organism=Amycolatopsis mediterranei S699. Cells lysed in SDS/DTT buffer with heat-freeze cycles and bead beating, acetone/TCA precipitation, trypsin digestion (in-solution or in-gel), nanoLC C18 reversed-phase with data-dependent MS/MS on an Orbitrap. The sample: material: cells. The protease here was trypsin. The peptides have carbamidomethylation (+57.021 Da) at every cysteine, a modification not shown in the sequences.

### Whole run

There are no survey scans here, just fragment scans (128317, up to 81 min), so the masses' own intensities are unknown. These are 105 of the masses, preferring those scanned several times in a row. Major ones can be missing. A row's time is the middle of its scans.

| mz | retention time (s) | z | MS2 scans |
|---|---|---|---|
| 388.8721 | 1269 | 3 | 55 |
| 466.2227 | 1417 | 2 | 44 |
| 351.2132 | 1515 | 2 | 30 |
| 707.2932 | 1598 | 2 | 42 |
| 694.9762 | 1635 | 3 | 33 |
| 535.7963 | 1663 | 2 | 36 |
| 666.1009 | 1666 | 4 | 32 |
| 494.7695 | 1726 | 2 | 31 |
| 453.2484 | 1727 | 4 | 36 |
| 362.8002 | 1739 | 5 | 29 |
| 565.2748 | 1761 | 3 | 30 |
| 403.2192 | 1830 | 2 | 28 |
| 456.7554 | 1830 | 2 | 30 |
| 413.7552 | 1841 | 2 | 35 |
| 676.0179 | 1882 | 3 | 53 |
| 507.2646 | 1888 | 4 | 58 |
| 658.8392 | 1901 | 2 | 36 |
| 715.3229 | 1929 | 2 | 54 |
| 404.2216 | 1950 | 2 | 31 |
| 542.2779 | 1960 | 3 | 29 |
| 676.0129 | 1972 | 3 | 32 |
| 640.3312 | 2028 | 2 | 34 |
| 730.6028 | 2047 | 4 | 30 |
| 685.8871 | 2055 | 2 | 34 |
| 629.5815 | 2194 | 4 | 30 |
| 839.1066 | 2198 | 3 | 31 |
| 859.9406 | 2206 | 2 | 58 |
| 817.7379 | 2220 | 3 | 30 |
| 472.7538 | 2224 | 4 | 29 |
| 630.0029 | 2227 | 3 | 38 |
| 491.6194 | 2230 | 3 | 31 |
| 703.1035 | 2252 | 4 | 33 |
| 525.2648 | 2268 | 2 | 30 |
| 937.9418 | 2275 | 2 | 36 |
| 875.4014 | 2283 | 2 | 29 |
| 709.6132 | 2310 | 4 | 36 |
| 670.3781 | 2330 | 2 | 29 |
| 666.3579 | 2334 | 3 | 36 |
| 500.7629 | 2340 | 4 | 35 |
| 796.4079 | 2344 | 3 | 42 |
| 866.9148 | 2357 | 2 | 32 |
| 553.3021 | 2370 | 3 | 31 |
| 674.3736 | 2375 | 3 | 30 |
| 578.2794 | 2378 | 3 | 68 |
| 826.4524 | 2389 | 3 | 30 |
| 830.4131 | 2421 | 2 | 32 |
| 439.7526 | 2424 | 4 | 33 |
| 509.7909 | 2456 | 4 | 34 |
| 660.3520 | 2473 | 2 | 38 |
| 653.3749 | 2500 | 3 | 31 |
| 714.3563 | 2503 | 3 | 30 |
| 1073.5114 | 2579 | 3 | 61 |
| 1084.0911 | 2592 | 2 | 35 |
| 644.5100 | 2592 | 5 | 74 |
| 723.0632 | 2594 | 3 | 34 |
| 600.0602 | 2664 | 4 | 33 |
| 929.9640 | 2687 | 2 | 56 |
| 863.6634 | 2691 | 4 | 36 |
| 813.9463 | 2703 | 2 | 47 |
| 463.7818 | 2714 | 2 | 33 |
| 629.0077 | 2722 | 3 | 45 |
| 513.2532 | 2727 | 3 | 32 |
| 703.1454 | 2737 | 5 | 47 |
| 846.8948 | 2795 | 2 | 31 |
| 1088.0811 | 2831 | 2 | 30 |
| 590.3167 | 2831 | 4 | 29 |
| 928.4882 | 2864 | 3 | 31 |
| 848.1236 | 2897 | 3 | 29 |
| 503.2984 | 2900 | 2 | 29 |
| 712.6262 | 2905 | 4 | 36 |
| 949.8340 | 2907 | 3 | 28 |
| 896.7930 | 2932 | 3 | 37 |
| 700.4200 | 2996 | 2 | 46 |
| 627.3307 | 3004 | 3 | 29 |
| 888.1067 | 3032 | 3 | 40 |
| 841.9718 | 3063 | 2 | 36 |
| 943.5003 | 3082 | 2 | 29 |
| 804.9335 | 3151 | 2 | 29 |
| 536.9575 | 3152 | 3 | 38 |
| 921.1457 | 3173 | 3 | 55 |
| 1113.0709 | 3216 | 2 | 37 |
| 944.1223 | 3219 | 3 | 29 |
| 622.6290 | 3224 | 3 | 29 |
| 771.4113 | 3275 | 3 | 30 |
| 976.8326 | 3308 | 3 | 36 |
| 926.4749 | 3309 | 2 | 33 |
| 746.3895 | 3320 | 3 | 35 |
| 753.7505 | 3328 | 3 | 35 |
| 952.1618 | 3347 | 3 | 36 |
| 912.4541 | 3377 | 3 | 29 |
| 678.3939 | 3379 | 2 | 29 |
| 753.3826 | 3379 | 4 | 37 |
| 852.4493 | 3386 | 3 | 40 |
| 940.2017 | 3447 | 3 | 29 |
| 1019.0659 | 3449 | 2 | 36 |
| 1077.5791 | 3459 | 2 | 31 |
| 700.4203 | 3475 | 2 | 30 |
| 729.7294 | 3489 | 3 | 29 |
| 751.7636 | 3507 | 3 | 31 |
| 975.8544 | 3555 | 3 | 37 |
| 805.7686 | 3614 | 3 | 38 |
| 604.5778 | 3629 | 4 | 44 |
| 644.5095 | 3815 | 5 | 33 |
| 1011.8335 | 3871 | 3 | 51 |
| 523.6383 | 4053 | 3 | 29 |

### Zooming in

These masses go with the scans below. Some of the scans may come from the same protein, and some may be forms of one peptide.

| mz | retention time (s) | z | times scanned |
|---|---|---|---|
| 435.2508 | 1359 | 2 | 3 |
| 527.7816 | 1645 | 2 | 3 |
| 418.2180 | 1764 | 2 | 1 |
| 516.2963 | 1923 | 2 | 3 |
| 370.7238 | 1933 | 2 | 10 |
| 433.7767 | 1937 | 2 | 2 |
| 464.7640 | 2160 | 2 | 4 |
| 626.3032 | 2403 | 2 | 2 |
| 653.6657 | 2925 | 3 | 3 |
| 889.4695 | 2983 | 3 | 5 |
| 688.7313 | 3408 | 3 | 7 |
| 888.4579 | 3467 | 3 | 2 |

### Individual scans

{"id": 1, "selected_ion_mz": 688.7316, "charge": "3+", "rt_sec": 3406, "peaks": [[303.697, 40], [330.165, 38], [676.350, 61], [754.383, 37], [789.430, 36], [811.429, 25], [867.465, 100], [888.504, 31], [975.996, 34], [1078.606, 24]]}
Assignments: 867.465 (b8) | 676.350 (y6) | 330.165 (y3-NH3) | 754.383 (b7) | 789.430 (y7) | 888.504 (y8)
Matches:
  FAEHAVVLPLVVISELEAK (good)
Source protein: Protein PhoH2 (RAM_41480, A0A9R0P5L8)

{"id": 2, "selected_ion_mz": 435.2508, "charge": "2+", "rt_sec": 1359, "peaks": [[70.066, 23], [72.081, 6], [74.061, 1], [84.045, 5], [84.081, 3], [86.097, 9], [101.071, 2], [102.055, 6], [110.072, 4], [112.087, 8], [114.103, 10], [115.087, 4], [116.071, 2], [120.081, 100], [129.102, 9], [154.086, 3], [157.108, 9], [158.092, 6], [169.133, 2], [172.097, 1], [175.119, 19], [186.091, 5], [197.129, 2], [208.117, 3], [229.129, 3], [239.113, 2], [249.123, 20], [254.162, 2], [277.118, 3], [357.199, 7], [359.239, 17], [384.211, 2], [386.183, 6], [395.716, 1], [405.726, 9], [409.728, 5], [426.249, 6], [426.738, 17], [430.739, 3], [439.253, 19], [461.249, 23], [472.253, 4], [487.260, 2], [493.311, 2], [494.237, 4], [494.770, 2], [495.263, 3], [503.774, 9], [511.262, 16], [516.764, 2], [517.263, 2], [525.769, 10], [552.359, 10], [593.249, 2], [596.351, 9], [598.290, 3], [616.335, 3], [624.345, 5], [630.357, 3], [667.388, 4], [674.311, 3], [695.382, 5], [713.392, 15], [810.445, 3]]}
Assignments: 70.066 (P immonium) | 175.119 (y1) | 359.239 (y3) | 426.738 (parent-NH3 2+) | 511.262 (b5) | 713.392 (y7) | 157.108 (y1-H2O) | 86.097 (L/I immonium) | 596.351 (a6) | 112.087 (R-NH3 immonium) | 357.199 (y7 2+) | 426.249 (parent-H2O 2+) | 158.092 (y1-NH3) | 624.345 (b6) | 695.382 (b7) | 667.388 (a7) | 494.237 (b5-NH3) | 616.335 (y6) | 229.129 (y2-NH3) | 254.162 (b2)
Matches:
  RPAADLAR (firm)
Source protein: Signal transduction protein (RAM_11195, A0A9R0NU73)

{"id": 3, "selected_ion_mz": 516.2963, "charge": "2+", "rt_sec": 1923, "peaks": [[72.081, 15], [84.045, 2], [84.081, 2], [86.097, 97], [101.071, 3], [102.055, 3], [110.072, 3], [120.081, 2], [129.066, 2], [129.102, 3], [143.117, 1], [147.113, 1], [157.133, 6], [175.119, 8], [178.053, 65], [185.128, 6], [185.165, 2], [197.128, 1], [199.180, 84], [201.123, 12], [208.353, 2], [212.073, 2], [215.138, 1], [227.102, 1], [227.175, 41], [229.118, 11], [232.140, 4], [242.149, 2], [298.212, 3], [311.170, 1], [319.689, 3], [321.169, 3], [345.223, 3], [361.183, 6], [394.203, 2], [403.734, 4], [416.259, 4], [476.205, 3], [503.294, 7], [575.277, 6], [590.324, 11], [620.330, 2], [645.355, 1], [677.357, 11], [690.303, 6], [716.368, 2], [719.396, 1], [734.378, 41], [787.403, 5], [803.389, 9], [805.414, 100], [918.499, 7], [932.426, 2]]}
Assignments: 805.414 (y9) | 86.097 (L/I immonium) | 199.180 (a2) | 227.175 (b2) | 734.378 (y8) | 590.324 (y6) | 677.357 (y7) | 175.119 (y1) | 503.294 (y5) | 918.499 (y10) | 157.133 (internal LA-CO) | 185.128 (internal LA) | 787.403 (y9-H2O) | 416.259 (y4) | 232.140 (y2) | 298.212 (b3) | 345.223 (y3) | 101.071 (internal AG-CO) | 129.066 (internal AG) | 394.203 (y9-H2O 2+) | 716.368 (y8-H2O) | 242.149 (internal LAG)
Matches:
  LLAGSSSALGR (firm)
Source protein: Protein PhoH2 (RAM_41480, A0A9R0P5L8)
Apparently also in the isolation window: VELDVDGER [z=2] - 229.118 (b2) | 361.183 (y3) | 476.205 (y4) | 575.277 (y5) | 690.303 (y6) | 803.389 (y7) | 932.426 (y8)

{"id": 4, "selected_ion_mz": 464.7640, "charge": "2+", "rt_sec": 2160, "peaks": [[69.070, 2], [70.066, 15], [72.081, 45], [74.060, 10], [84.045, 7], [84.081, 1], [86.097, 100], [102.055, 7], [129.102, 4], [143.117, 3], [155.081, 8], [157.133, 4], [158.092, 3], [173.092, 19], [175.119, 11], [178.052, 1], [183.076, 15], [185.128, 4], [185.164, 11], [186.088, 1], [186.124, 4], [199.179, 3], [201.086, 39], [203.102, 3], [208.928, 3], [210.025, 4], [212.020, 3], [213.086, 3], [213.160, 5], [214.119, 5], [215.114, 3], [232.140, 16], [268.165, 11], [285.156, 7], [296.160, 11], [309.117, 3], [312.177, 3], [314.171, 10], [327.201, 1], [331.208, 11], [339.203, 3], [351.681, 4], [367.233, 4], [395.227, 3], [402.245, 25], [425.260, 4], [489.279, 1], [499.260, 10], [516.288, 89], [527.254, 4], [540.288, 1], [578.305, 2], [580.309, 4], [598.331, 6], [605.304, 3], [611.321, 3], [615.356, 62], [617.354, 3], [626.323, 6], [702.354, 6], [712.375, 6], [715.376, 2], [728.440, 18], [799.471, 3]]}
Assignments: 86.097 (L/I immonium) | 516.288 (y5) | 615.356 (y6) | 72.081 (V immonium) | 201.086 (b2) | 402.245 (y4) | 173.092 (a2) | 728.440 (y7) | 232.140 (y2) | 183.076 (b2-H2O) | 185.164 (internal IV-CO) | 331.208 (y3) | 296.160 (b3-H2O) | 175.119 (y1) | 314.171 (b3) | 499.260 (y5-NH3) | 84.045 (E-H2O immonium) | 102.055 (a1) | 285.156 (internal VNA) | 214.119 (internal VN) | 213.160 (internal IV) | 580.309 (b6-H2O) | 157.133 (internal AI-CO) | 186.124 (internal VN-CO) | 185.128 (internal AI) | 158.092 (y1-NH3) | 215.114 (y2-NH3) | 395.227 (b4-H2O) | 799.471 (y8) | 186.088 (internal NA) | 327.201 (internal IVN)
Matches:
  EAIVNAVGR (firm)
Source protein: Signal transduction protein (RAM_11195, A0A9R0NU73)

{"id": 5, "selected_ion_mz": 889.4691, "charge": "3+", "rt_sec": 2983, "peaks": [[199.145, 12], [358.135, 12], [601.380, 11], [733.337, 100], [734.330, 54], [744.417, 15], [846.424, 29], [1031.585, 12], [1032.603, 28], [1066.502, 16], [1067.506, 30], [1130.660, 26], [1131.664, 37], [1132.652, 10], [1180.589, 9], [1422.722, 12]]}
Assignments: 733.337 (y7) | 846.424 (y8) | 1130.660 (b10) | 1066.502 (y10) | 744.417 (b14 2+) | 1031.585 (b9) | 199.145 (b2) | 358.135 (internal GGQD) | 601.380 (b5)
Matches:
  VVVFRPVYAVGGQDLGYLPGSESEK (good)
Source protein: Protein PhoH2 (RAM_41480, A0A9R0P5L8)

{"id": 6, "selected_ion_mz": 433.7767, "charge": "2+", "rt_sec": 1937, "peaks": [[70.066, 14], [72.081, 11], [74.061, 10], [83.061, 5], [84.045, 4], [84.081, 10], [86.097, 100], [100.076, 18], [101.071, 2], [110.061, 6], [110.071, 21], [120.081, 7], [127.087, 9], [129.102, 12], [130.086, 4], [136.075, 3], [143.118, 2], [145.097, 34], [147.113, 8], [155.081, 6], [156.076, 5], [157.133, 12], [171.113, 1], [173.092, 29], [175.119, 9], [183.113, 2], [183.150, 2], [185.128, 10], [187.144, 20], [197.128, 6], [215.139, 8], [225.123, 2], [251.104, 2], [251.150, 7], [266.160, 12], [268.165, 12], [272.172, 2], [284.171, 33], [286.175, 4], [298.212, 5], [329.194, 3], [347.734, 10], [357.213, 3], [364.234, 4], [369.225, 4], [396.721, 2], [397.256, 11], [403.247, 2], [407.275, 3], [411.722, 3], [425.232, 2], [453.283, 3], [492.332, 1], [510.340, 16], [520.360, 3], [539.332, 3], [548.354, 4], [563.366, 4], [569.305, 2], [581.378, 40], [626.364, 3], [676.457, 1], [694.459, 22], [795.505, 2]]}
Assignments: 86.097 (L/I immonium) | 581.378 (y5) | 145.097 (a2) | 284.171 (y2) | 173.092 (b2) | 694.459 (y6) | 110.071 (H immonium) | 187.144 (internal TL-CO) | 510.340 (y4) | 268.165 (b3-H2O) | 157.133 (internal LA-CO) | 266.160 (y2-H2O) | 129.102 (y1-H2O) | 397.256 (y3) | 347.734 (y6 2+) | 84.081 (K-NH3 immonium) | 74.061 (T immonium) | 185.128 (internal LA) | 147.113 (y1) | 215.139 (internal TL) | 251.150 (internal LH) | 155.081 (b2-H2O) | 197.128 (internal TL-H2O) | 298.212 (internal LAL) | 364.234 (internal LLH) | 286.175 (b3) | 130.086 (y1-NH3) | 357.213 (b4) | 795.505 (y7) | 492.332 (y4-H2O)
Matches:
  ATLALLHK (firm)
Source protein: Carboxylate--amine ligase (RAM_25045, A0A9R0NZG5)

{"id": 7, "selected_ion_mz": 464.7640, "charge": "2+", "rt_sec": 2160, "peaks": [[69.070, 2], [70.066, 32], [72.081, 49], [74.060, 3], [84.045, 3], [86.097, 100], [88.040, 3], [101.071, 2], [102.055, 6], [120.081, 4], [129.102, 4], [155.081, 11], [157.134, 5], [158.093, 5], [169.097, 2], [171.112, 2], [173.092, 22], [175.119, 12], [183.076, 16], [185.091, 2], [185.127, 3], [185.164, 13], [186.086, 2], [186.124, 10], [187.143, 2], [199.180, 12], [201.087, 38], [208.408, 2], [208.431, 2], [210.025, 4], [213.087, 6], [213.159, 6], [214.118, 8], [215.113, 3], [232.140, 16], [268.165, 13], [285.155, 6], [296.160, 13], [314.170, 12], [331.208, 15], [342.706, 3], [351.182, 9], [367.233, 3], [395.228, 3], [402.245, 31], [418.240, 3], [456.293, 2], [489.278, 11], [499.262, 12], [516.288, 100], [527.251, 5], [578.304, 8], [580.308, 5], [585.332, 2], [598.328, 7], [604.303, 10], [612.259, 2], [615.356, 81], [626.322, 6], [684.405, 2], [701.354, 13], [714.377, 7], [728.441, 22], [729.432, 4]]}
Same precursor as scan 4 and at about the same time. Recurring here: that scan's b3, y1, y2, y3, y4, y5, y6 and y7.
Assignments: 86.097 (L/I immonium) | 516.288 (y5) | 615.356 (y6) | 72.081 (V immonium) | 201.087 (b2) | 402.245 (y4) | 728.441 (y7) | 173.092 (a2) | 232.140 (y2) | 183.076 (b2-H2O) | 331.208 (y3) | 185.164 (internal IV-CO) | 296.160 (b3-H2O) | 499.262 (y5-NH3) | 314.170 (b3) | 175.119 (y1) | 186.124 (internal VN-CO) | 214.118 (internal VN) | 285.155 (internal VNA) | 213.159 (internal IV) | 102.055 (a1) | 157.134 (internal AI-CO) | 158.093 (y1-NH3) | 580.308 (b6-H2O) | 84.045 (E-H2O immonium) | 395.228 (b4-H2O) | 215.113 (y2-NH3) | 185.127 (internal AI) | 171.112 (internal AV) | 186.086 (internal NA)
Matches:
  EAIVNAVGR (firm)
Source protein: Signal transduction protein (RAM_11195, A0A9R0NU73)

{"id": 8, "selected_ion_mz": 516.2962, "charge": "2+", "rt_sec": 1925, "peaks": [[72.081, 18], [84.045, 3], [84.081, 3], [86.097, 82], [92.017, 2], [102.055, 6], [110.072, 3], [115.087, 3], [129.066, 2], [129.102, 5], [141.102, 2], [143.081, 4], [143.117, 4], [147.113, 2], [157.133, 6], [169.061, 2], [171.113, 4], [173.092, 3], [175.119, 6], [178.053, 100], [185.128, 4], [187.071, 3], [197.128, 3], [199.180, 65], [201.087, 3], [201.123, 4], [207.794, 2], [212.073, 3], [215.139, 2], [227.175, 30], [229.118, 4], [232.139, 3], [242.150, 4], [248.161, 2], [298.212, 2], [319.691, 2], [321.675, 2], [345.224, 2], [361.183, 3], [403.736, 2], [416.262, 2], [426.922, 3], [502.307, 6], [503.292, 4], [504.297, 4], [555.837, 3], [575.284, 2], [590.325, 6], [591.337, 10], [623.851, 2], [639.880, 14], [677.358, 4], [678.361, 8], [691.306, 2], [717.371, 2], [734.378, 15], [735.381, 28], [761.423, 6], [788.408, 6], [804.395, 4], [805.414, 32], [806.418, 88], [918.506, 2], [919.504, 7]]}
Same precursor as scan 3 and at about the same time. Recurring here: scan 3's y3, y4, y5, y6, y7, y8, y9 and y10.
Assignments: 86.097 (L/I immonium) | 199.180 (a2) | 805.414 (y9) | 227.175 (b2) | 734.378 (y8) | 590.325 (y6) | 175.119 (y1) | 242.150 (internal LAG) | 677.358 (y7) | 503.292 (y5) | 232.139 (y2) | 298.212 (b3) | 416.262 (y4) | 918.506 (y10) | 345.224 (y3)
Matches:
  LLAGSSSALGR (firm)
Source protein: Protein PhoH2 (RAM_41480, A0A9R0P5L8)

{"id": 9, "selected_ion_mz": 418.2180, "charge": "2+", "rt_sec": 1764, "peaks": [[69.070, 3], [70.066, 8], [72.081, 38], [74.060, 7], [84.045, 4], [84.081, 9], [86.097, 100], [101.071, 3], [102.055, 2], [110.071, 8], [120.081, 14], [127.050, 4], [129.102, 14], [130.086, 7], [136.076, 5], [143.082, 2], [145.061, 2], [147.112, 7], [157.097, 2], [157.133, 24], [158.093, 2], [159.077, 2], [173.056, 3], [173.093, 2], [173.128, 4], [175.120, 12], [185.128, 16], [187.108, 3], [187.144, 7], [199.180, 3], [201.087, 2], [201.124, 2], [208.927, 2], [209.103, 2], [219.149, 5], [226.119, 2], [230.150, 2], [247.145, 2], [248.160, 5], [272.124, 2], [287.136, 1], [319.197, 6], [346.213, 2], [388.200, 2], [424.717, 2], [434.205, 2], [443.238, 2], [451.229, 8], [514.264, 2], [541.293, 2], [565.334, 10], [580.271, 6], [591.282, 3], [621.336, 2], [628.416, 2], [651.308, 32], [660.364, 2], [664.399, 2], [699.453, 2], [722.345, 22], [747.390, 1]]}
Assignments: 86.097 (L/I immonium) | 651.308 (y5) | 157.133 (a2) | 722.345 (y6) | 185.128 (b2) | 120.081 (F immonium) | 175.120 (y1) | 451.229 (y3) | 580.271 (y4) | 84.045 (E-H2O immonium) | 158.093 (y1-NH3) | 514.264 (b5-H2O) | 434.205 (y3-NH3) | 143.082 (internal AA) | 102.055 (E immonium) | 201.087 (internal AE) | 173.093 (internal AE-CO) | 287.136 (y2-NH3)
Matches:
  IAAEFER (firm)
Source protein: Carboxylate--amine ligase (RAM_25045, A0A9R0NZG5)
Apparently also in the isolation window: GDVFVATK [z=2] - 147.112 (y1) | 173.056 (b2) | 248.160 (y2) | 272.124 (b3) | 319.197 (y3) | 565.334 (y5) | 664.399 (y6)

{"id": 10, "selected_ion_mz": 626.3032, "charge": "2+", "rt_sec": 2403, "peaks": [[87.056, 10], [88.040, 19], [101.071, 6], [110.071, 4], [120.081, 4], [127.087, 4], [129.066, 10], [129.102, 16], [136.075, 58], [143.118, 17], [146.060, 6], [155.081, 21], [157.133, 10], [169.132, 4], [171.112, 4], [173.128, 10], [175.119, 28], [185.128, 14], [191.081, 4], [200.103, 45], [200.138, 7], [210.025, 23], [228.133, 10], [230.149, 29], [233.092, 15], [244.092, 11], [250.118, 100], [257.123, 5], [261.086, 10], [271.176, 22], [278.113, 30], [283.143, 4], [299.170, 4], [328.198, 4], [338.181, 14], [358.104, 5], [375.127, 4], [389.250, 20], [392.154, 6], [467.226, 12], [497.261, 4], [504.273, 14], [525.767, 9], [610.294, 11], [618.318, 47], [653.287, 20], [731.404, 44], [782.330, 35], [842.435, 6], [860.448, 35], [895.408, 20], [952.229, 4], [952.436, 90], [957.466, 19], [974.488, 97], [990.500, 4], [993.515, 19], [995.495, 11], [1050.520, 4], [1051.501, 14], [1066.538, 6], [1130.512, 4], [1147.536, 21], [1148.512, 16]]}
Assignments: 952.436 (y8) | 136.075 (Y immonium) | 200.103 (b3) | 782.330 (y6) | 175.119 (y1) | 271.176 (a4) | 895.408 (y7) | 653.287 (y5) | 88.040 (D immonium) | 338.181 (y2) | 1051.501 (y9) | 467.226 (y3) | 228.133 (internal GAV) | 129.066 (b2) | 101.071 (a2) | 299.170 (b4)
Matches:
  AGAVGLEADEYR picked at isotope +1 (firm)
Source protein: Protein PhoH2 (RAM_41480, A0A9R0P5L8)

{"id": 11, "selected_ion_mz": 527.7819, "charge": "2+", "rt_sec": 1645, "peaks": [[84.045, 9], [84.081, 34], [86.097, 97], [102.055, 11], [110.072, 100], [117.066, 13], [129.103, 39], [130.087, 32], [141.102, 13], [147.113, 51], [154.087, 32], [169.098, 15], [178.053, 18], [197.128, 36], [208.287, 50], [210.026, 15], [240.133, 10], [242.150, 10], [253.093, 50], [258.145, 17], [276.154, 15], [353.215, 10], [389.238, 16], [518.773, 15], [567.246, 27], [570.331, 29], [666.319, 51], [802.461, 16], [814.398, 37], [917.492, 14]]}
Assignments: 110.072 (H immonium) | 86.097 (L/I immonium) | 147.113 (y1) | 666.319 (b7) | 253.093 (b2) | 129.103 (y1-H2O) | 84.081 (K-NH3 immonium) | 130.087 (y1-NH3) | 567.246 (b6) | 258.145 (y2-H2O) | 802.461 (y8) | 389.238 (y3) | 518.773 (parent-H2O 2+) | 276.154 (y2) | 917.492 (y9) | 102.055 (E immonium) | 84.045 (E-H2O immonium)
Matches:
  HDGVSAVIEK (firm)
Source protein: Protein PhoH2 (RAM_41480, A0A9R0P5L8)

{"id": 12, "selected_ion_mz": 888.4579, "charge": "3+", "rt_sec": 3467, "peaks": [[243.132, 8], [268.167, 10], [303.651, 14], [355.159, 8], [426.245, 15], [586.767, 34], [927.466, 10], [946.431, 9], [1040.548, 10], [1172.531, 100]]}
Assignments: 1172.531 (y9) | 586.767 (y9 2+) | 1040.548 (b9) | 927.466 (b8) | 268.167 (internal PLG) | 946.431 (y7) | 355.159 (internal PEQ) | 243.132 (b2)
Matches:
  LEDILDVEIPLGALPEQAEEWQR (tentative)
Source protein: Carboxylate--amine ligase (RAM_25045, A0A9R0NZG5), if the peptide is right

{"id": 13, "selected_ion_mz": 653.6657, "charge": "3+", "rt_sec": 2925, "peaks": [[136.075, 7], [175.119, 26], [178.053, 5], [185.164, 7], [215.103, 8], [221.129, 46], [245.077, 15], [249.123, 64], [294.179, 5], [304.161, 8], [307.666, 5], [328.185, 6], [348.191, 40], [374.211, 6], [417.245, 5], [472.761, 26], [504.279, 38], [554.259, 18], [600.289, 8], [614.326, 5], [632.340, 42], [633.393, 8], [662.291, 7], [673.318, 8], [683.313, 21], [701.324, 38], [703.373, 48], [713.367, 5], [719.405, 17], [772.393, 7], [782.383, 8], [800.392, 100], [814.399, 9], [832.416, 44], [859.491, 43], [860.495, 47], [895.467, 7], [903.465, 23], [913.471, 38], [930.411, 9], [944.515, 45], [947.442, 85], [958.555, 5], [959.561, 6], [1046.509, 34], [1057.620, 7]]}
Assignments: 800.392 (b7) | 947.442 (y8) | 703.373 (y6) | 832.416 (y7) | 632.340 (y5) | 913.471 (b8) | 504.279 (y4) | 701.324 (b6) | 1046.509 (y9) | 175.119 (y1) | 683.313 (b6-H2O) | 554.259 (b5) | 245.077 (internal DE) | 814.399 (y7-H2O) | 930.411 (y8-NH3) | 304.161 (y2) | 782.383 (b7-H2O) | 215.103 (internal VD) | 772.393 (a7) | 895.467 (b8-H2O) | 328.185 (internal IVD) | 614.326 (y5-H2O) | 417.245 (y3) | 307.666 (y5-H2O 2+)
Matches:
  SLHDTFVIVDEAQSLER (firm)
Source protein: Protein PhoH2 (RAM_41480, A0A9R0P5L8)
Apparently also in the isolation window: TFVVPEPYIIK [z=2] - 249.123 (b2) | 348.191 (b3) | 633.393 (y5) | 859.491 (y7) | 958.555 (y8)

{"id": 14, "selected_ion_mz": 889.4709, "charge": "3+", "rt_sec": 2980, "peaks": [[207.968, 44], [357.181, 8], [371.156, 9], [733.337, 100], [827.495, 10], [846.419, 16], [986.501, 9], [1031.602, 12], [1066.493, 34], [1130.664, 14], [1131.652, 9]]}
Same precursor as scan 5 and at about the same time. Recurring here: scan 5's b9, b10, y7, y8 and y10.
Assignments: 733.337 (y7) | 1066.493 (y10) | 846.419 (y8) | 1130.664 (b10) | 1031.602 (b9) | 371.156 (internal PGSE)
Matches:
  VVVFRPVYAVGGQDLGYLPGSESEK (tentative)
Source protein: Protein PhoH2 (RAM_41480, A0A9R0P5L8), if the peptide is right

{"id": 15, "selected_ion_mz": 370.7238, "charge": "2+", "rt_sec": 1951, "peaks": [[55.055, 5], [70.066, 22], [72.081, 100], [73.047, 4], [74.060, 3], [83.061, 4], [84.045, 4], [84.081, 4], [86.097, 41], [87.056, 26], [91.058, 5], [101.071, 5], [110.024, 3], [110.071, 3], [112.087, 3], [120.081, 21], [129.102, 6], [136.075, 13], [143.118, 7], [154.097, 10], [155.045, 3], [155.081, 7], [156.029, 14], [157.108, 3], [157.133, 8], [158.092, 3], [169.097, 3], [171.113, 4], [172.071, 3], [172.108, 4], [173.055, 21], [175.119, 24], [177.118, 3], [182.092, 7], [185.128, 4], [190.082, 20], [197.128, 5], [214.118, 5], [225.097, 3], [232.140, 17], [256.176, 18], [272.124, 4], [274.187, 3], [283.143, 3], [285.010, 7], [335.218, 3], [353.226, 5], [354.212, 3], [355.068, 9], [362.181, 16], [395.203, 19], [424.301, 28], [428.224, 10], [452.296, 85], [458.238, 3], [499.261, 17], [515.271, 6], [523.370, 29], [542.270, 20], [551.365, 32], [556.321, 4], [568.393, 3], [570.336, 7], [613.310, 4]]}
Assignments: 72.081 (V immonium) | 452.296 (b4) | 551.365 (b5) | 523.370 (a5) | 424.301 (a4) | 87.056 (N immonium) | 70.066 (P immonium) | 173.055 (y2-NH3) | 190.082 (y2) | 256.176 (b2) | 353.226 (b3) | 272.124 (y3-NH3) | 172.071 (y2-H2O) | 112.087 (R-NH3 immonium) | 335.218 (b3-H2O)
Matches:
  RVPVVNG (good)
Source protein: Signal transduction protein (RAM_11195, A0A9R0NU73)

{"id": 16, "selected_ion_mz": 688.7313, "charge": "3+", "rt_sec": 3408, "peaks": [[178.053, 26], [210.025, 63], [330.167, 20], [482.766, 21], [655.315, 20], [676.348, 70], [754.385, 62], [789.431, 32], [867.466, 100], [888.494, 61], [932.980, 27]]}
The same precursor as scan 1 and at about the same time. Recurring here: scan 1's b7, b8, y6, y7 and y8.
Assignments: 867.466 (b8) | 676.348 (y6) | 754.385 (b7) | 888.494 (y8) | 789.431 (y7) | 482.766 (b9 2+) | 655.315 (b6) | 330.167 (y3-NH3)
Matches:
  FAEHAVVLPLVVISELEAK (good)
Source protein: Protein PhoH2 (RAM_41480, A0A9R0P5L8)

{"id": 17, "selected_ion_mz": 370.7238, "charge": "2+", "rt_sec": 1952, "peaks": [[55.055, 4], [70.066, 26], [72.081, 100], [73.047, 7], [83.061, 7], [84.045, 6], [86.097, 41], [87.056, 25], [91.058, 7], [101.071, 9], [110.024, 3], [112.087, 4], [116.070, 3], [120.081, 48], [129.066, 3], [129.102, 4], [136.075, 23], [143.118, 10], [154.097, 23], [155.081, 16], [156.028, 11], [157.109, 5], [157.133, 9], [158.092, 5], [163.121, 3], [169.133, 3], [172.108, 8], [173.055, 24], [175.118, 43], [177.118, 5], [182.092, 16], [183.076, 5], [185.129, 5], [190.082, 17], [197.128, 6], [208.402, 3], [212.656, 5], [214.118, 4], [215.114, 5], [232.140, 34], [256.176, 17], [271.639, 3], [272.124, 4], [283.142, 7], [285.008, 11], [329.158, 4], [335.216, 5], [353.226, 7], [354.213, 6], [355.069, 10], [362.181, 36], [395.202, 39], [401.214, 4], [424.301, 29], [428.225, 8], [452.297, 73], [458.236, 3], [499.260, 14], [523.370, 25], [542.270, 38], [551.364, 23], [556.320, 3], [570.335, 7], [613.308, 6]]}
Same precursor as scan 15 and at about the same time. Recurring here: scan 15's b2, b3, b4, b5 and y2.
Assignments: 72.081 (V immonium) | 452.297 (b4) | 424.301 (a4) | 70.066 (P immonium) | 87.056 (N immonium) | 523.370 (a5) | 173.055 (y2-NH3) | 551.364 (b5) | 256.176 (b2) | 190.082 (y2) | 353.226 (b3) | 335.216 (b3-H2O) | 272.124 (y3-NH3) | 112.087 (R-NH3 immonium)
Matches:
  RVPVVNG (good)
Source protein: Signal transduction protein (RAM_11195, A0A9R0NU73)

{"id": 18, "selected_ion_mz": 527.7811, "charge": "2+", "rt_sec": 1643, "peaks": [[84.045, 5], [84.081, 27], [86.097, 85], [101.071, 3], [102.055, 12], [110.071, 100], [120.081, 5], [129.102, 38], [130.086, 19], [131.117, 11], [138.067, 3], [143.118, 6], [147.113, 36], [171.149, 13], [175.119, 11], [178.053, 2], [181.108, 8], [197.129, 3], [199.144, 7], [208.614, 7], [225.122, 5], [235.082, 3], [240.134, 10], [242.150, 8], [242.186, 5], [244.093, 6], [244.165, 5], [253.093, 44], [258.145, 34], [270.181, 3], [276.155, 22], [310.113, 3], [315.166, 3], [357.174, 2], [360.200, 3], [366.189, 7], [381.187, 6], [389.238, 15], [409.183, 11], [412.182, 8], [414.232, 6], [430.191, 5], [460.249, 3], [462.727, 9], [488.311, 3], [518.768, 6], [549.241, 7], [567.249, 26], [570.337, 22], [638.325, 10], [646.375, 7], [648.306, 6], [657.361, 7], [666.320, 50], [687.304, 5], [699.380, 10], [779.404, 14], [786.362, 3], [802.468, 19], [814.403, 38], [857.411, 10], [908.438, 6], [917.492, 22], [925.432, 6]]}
Same precursor as scan 11 and at about the same time. The peaks in common include scan 11's b2, b6, b7, y1, y2, y3, y8 and y9.
Assignments: 110.071 (H immonium) | 86.097 (L/I immonium) | 666.320 (b7) | 253.093 (b2) | 129.102 (y1-H2O) | 147.113 (y1) | 258.145 (y2-H2O) | 84.081 (K-NH3 immonium) | 567.249 (b6) | 917.492 (y9) | 276.155 (y2) | 802.468 (y8) | 130.086 (y1-NH3) | 389.238 (y3) | 779.404 (b8) | 102.055 (E immonium) | 409.183 (b4) | 638.325 (a7) | 549.241 (b6-H2O) | 646.375 (y6) | 648.306 (b7-H2O) | 381.187 (a4) | 908.438 (b9) | 84.045 (E-H2O immonium) | 488.311 (y4) | 315.166 (internal GVSA) | 235.082 (b2-H2O) | 310.113 (b3)
Matches:
  HDGVSAVIEK (firm)
Source protein: Protein PhoH2 (RAM_41480, A0A9R0P5L8)
Apparently also in the isolation window: IQDEPINAR [z=2] - 175.119 (y1) | 242.150 (b2) | 357.174 (b3) | 360.200 (y3) | 570.337 (y5) | 699.380 (y6) | 814.403 (y7)

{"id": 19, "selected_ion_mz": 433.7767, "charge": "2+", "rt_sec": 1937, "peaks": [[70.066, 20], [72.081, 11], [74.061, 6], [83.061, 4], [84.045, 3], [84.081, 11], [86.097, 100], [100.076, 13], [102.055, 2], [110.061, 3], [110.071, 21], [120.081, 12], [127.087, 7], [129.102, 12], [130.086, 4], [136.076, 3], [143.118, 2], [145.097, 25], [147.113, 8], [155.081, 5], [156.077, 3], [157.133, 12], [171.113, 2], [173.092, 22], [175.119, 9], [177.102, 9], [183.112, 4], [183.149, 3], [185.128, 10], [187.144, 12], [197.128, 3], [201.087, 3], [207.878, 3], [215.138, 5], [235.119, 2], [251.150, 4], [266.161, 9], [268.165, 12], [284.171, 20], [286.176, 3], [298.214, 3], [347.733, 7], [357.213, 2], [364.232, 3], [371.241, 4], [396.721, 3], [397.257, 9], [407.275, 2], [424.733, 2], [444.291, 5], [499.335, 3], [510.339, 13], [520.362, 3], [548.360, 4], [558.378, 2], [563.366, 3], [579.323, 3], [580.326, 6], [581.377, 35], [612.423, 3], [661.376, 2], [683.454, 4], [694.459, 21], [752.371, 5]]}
Same precursor as scan 6 and at about the same time. The peaks in common include scan 6's b4, y1, y2, y3, y4, y5, y6 and y6 2+.
Assignments: 86.097 (L/I immonium) | 581.377 (y5) | 145.097 (a2) | 173.092 (b2) | 110.071 (H immonium) | 694.459 (y6) | 284.171 (y2) | 510.339 (y4) | 129.102 (y1-H2O) | 268.165 (b3-H2O) | 187.144 (internal TL-CO) | 84.081 (K-NH3 immonium) | 266.161 (y2-H2O) | 397.257 (y3) | 147.113 (y1) | 347.733 (y6 2+) | 74.061 (T immonium) | 215.138 (internal TL) | 155.081 (b2-H2O) | 251.150 (internal LH) | 130.086 (y1-NH3) | 364.232 (internal LLH) | 197.128 (internal TL-H2O) | 298.214 (internal LAL) | 286.176 (b3) | 357.213 (b4)
Matches:
  ATLALLHK (firm)
Source protein: Carboxylate--amine ligase (RAM_25045, A0A9R0NZG5)
Apparently also in the isolation window: IAESDVALKPVR [z=3] - 175.119 (y1) | 185.128 (b2) | 371.241 (y3) | 499.335 (y4) | 612.423 (y5) | 683.454 (y6)

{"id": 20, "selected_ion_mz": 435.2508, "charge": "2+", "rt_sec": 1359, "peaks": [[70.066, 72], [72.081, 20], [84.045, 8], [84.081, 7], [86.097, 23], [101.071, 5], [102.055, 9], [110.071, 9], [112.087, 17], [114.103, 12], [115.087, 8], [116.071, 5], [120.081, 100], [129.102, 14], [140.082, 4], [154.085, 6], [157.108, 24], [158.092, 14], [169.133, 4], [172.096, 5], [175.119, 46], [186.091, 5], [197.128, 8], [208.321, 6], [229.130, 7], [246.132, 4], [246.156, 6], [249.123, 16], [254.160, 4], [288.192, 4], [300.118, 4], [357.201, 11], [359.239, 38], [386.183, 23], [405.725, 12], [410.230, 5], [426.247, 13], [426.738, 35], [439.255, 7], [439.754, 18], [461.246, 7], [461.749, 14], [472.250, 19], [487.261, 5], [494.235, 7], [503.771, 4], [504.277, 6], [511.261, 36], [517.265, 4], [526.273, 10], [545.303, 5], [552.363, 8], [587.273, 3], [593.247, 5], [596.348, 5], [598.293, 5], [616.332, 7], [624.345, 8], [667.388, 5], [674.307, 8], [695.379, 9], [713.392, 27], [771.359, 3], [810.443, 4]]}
Same precursor as scan 2 and at about the same time. The peaks in common include that scan's b2, b5, b6, b7, y1, y3, y7 and y7 2+.
Assignments: 70.066 (P immonium) | 175.119 (y1) | 359.239 (y3) | 511.261 (b5) | 426.738 (parent-NH3 2+) | 713.392 (y7) | 157.108 (y1-H2O) | 86.097 (L/I immonium) | 112.087 (R-NH3 immonium) | 158.092 (y1-NH3) | 426.247 (parent-H2O 2+) | 357.201 (y7 2+) | 695.379 (b7) | 624.345 (b6) | 229.130 (y2-NH3) | 494.235 (b5-NH3) | 246.156 (y2) | 596.348 (a6) | 667.388 (a7) | 545.303 (y5) | 254.160 (b2)
Matches:
  RPAADLAR (firm)
Source protein: Signal transduction protein (RAM_11195, A0A9R0NU73)
Apparently also in the isolation window: VPSDPEAR [z=2] - 197.128 (b2) | 472.250 (y4) | 587.273 (y5) | 674.307 (y6) | 771.359 (y7)

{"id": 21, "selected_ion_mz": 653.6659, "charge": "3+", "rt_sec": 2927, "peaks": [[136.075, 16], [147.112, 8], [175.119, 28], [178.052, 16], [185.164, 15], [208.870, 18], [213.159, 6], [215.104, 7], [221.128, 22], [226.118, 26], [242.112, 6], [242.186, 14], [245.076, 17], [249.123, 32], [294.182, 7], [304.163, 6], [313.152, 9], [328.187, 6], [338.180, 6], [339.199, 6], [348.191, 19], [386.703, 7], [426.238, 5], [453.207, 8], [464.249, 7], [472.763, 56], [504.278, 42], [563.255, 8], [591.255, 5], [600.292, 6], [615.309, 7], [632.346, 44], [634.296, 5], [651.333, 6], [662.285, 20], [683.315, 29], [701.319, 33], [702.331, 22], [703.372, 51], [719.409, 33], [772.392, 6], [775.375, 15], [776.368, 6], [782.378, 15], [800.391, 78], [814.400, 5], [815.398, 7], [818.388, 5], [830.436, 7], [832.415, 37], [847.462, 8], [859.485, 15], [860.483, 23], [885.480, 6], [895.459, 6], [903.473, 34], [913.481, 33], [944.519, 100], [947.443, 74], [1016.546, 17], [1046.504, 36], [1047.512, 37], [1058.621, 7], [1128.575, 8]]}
The same precursor as scan 13 and at about the same time. Shared peaks include scan 13's y1, y2, y4, y5, y6, y7, y8 and y9.
Assignments: 800.391 (b7) | 947.443 (y8) | 703.372 (y6) | 632.346 (y5) | 504.278 (y4) | 832.415 (y7) | 1047.512 (y9 iso1) | 1046.504 (y9) | 913.481 (b8) | 701.319 (b6) | 249.123 (internal TF) | 683.315 (b6-H2O) | 175.119 (y1) | 221.128 (internal TF-CO) | 348.191 (internal TFV) | 245.076 (internal DE) | 185.164 (internal VI-CO) | 782.378 (b7-H2O) | 453.207 (b4) | 215.104 (internal VD) | 815.398 (y7-NH3) | 615.309 (y5-NH3) | 304.163 (y2) | 213.159 (internal VI) | 338.180 (b3) | 328.187 (internal IVD) | 895.459 (b8-H2O) | 885.480 (a8) | 814.400 (y7-H2O)
Matches:
  SLHDTFVIVDEAQSLER (firm)
Source protein: Protein PhoH2 (RAM_41480, A0A9R0P5L8)
Apparently also in the isolation window: LKPGSWYALPQSPQLFK [z=3] - 147.112 (y1) | 242.186 (b2) | 294.182 (y2) | 719.409 (y6) | 847.462 (y7) | 903.473 (b8) | 944.519 (y8)

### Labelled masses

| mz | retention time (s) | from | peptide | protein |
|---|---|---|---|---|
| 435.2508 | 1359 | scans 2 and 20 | RPAADLAR | Signal transduction protein (A0A9R0NU73) |
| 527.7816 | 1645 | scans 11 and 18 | HDGVSAVIEK | Protein PhoH2 (A0A9R0P5L8) |
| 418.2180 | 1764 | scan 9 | IAAEFER | Carboxylate--amine ligase (A0A9R0NZG5) |
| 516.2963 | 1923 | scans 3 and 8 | LLAGSSSALGR | Protein PhoH2 (A0A9R0P5L8) |
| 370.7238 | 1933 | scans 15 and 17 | RVPVVNG | Signal transduction protein (A0A9R0NU73) |
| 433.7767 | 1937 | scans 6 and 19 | ATLALLHK | Carboxylate--amine ligase (A0A9R0NZG5) |
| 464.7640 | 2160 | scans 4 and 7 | EAIVNAVGR | Signal transduction protein (A0A9R0NU73) |
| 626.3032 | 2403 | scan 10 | AGAVGLEADEYR picked at isotope +1 | Protein PhoH2 (A0A9R0P5L8) |
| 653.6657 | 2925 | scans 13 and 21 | SLHDTFVIVDEAQSLER | Protein PhoH2 (A0A9R0P5L8) |
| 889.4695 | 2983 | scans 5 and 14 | VVVFRPVYAVGGQDLGYLPGSESEK | Protein PhoH2 (A0A9R0P5L8) |
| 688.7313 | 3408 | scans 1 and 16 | FAEHAVVLPLVVISELEAK | Protein PhoH2 (A0A9R0P5L8) |
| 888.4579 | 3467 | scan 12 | LEDILDVEIPLGALPEQAEEWQR (uncertain) | Carboxylate--amine ligase (A0A9R0NZG5), if the peptide is right |

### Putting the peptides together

- Scans 1, 3, 5, 8, 10, 11, 13, 16, 18 and 21: 6 peptides of Protein PhoH2 (RAM_41480, A0A9R0P5L8). These scans cover residues 19-37, 129-140, 192-202, 274-298, 340-356 and 389-398 of its 430 residues. Scan 14 may belong here too.
- Scans 2, 4, 7, 15, 17 and 20: 3 peptides of Signal transduction protein (RAM_11195, A0A9R0NU73). These scans cover residues 19-35 and 130-136 of its 136 residues.
- Scans 6, 9 and 19: 2 peptides of Carboxylate--amine ligase (RAM_25045, A0A9R0NZG5). These scans cover residues 209-216 and 278-284 of its 301 residues. Scan 12 may belong here too.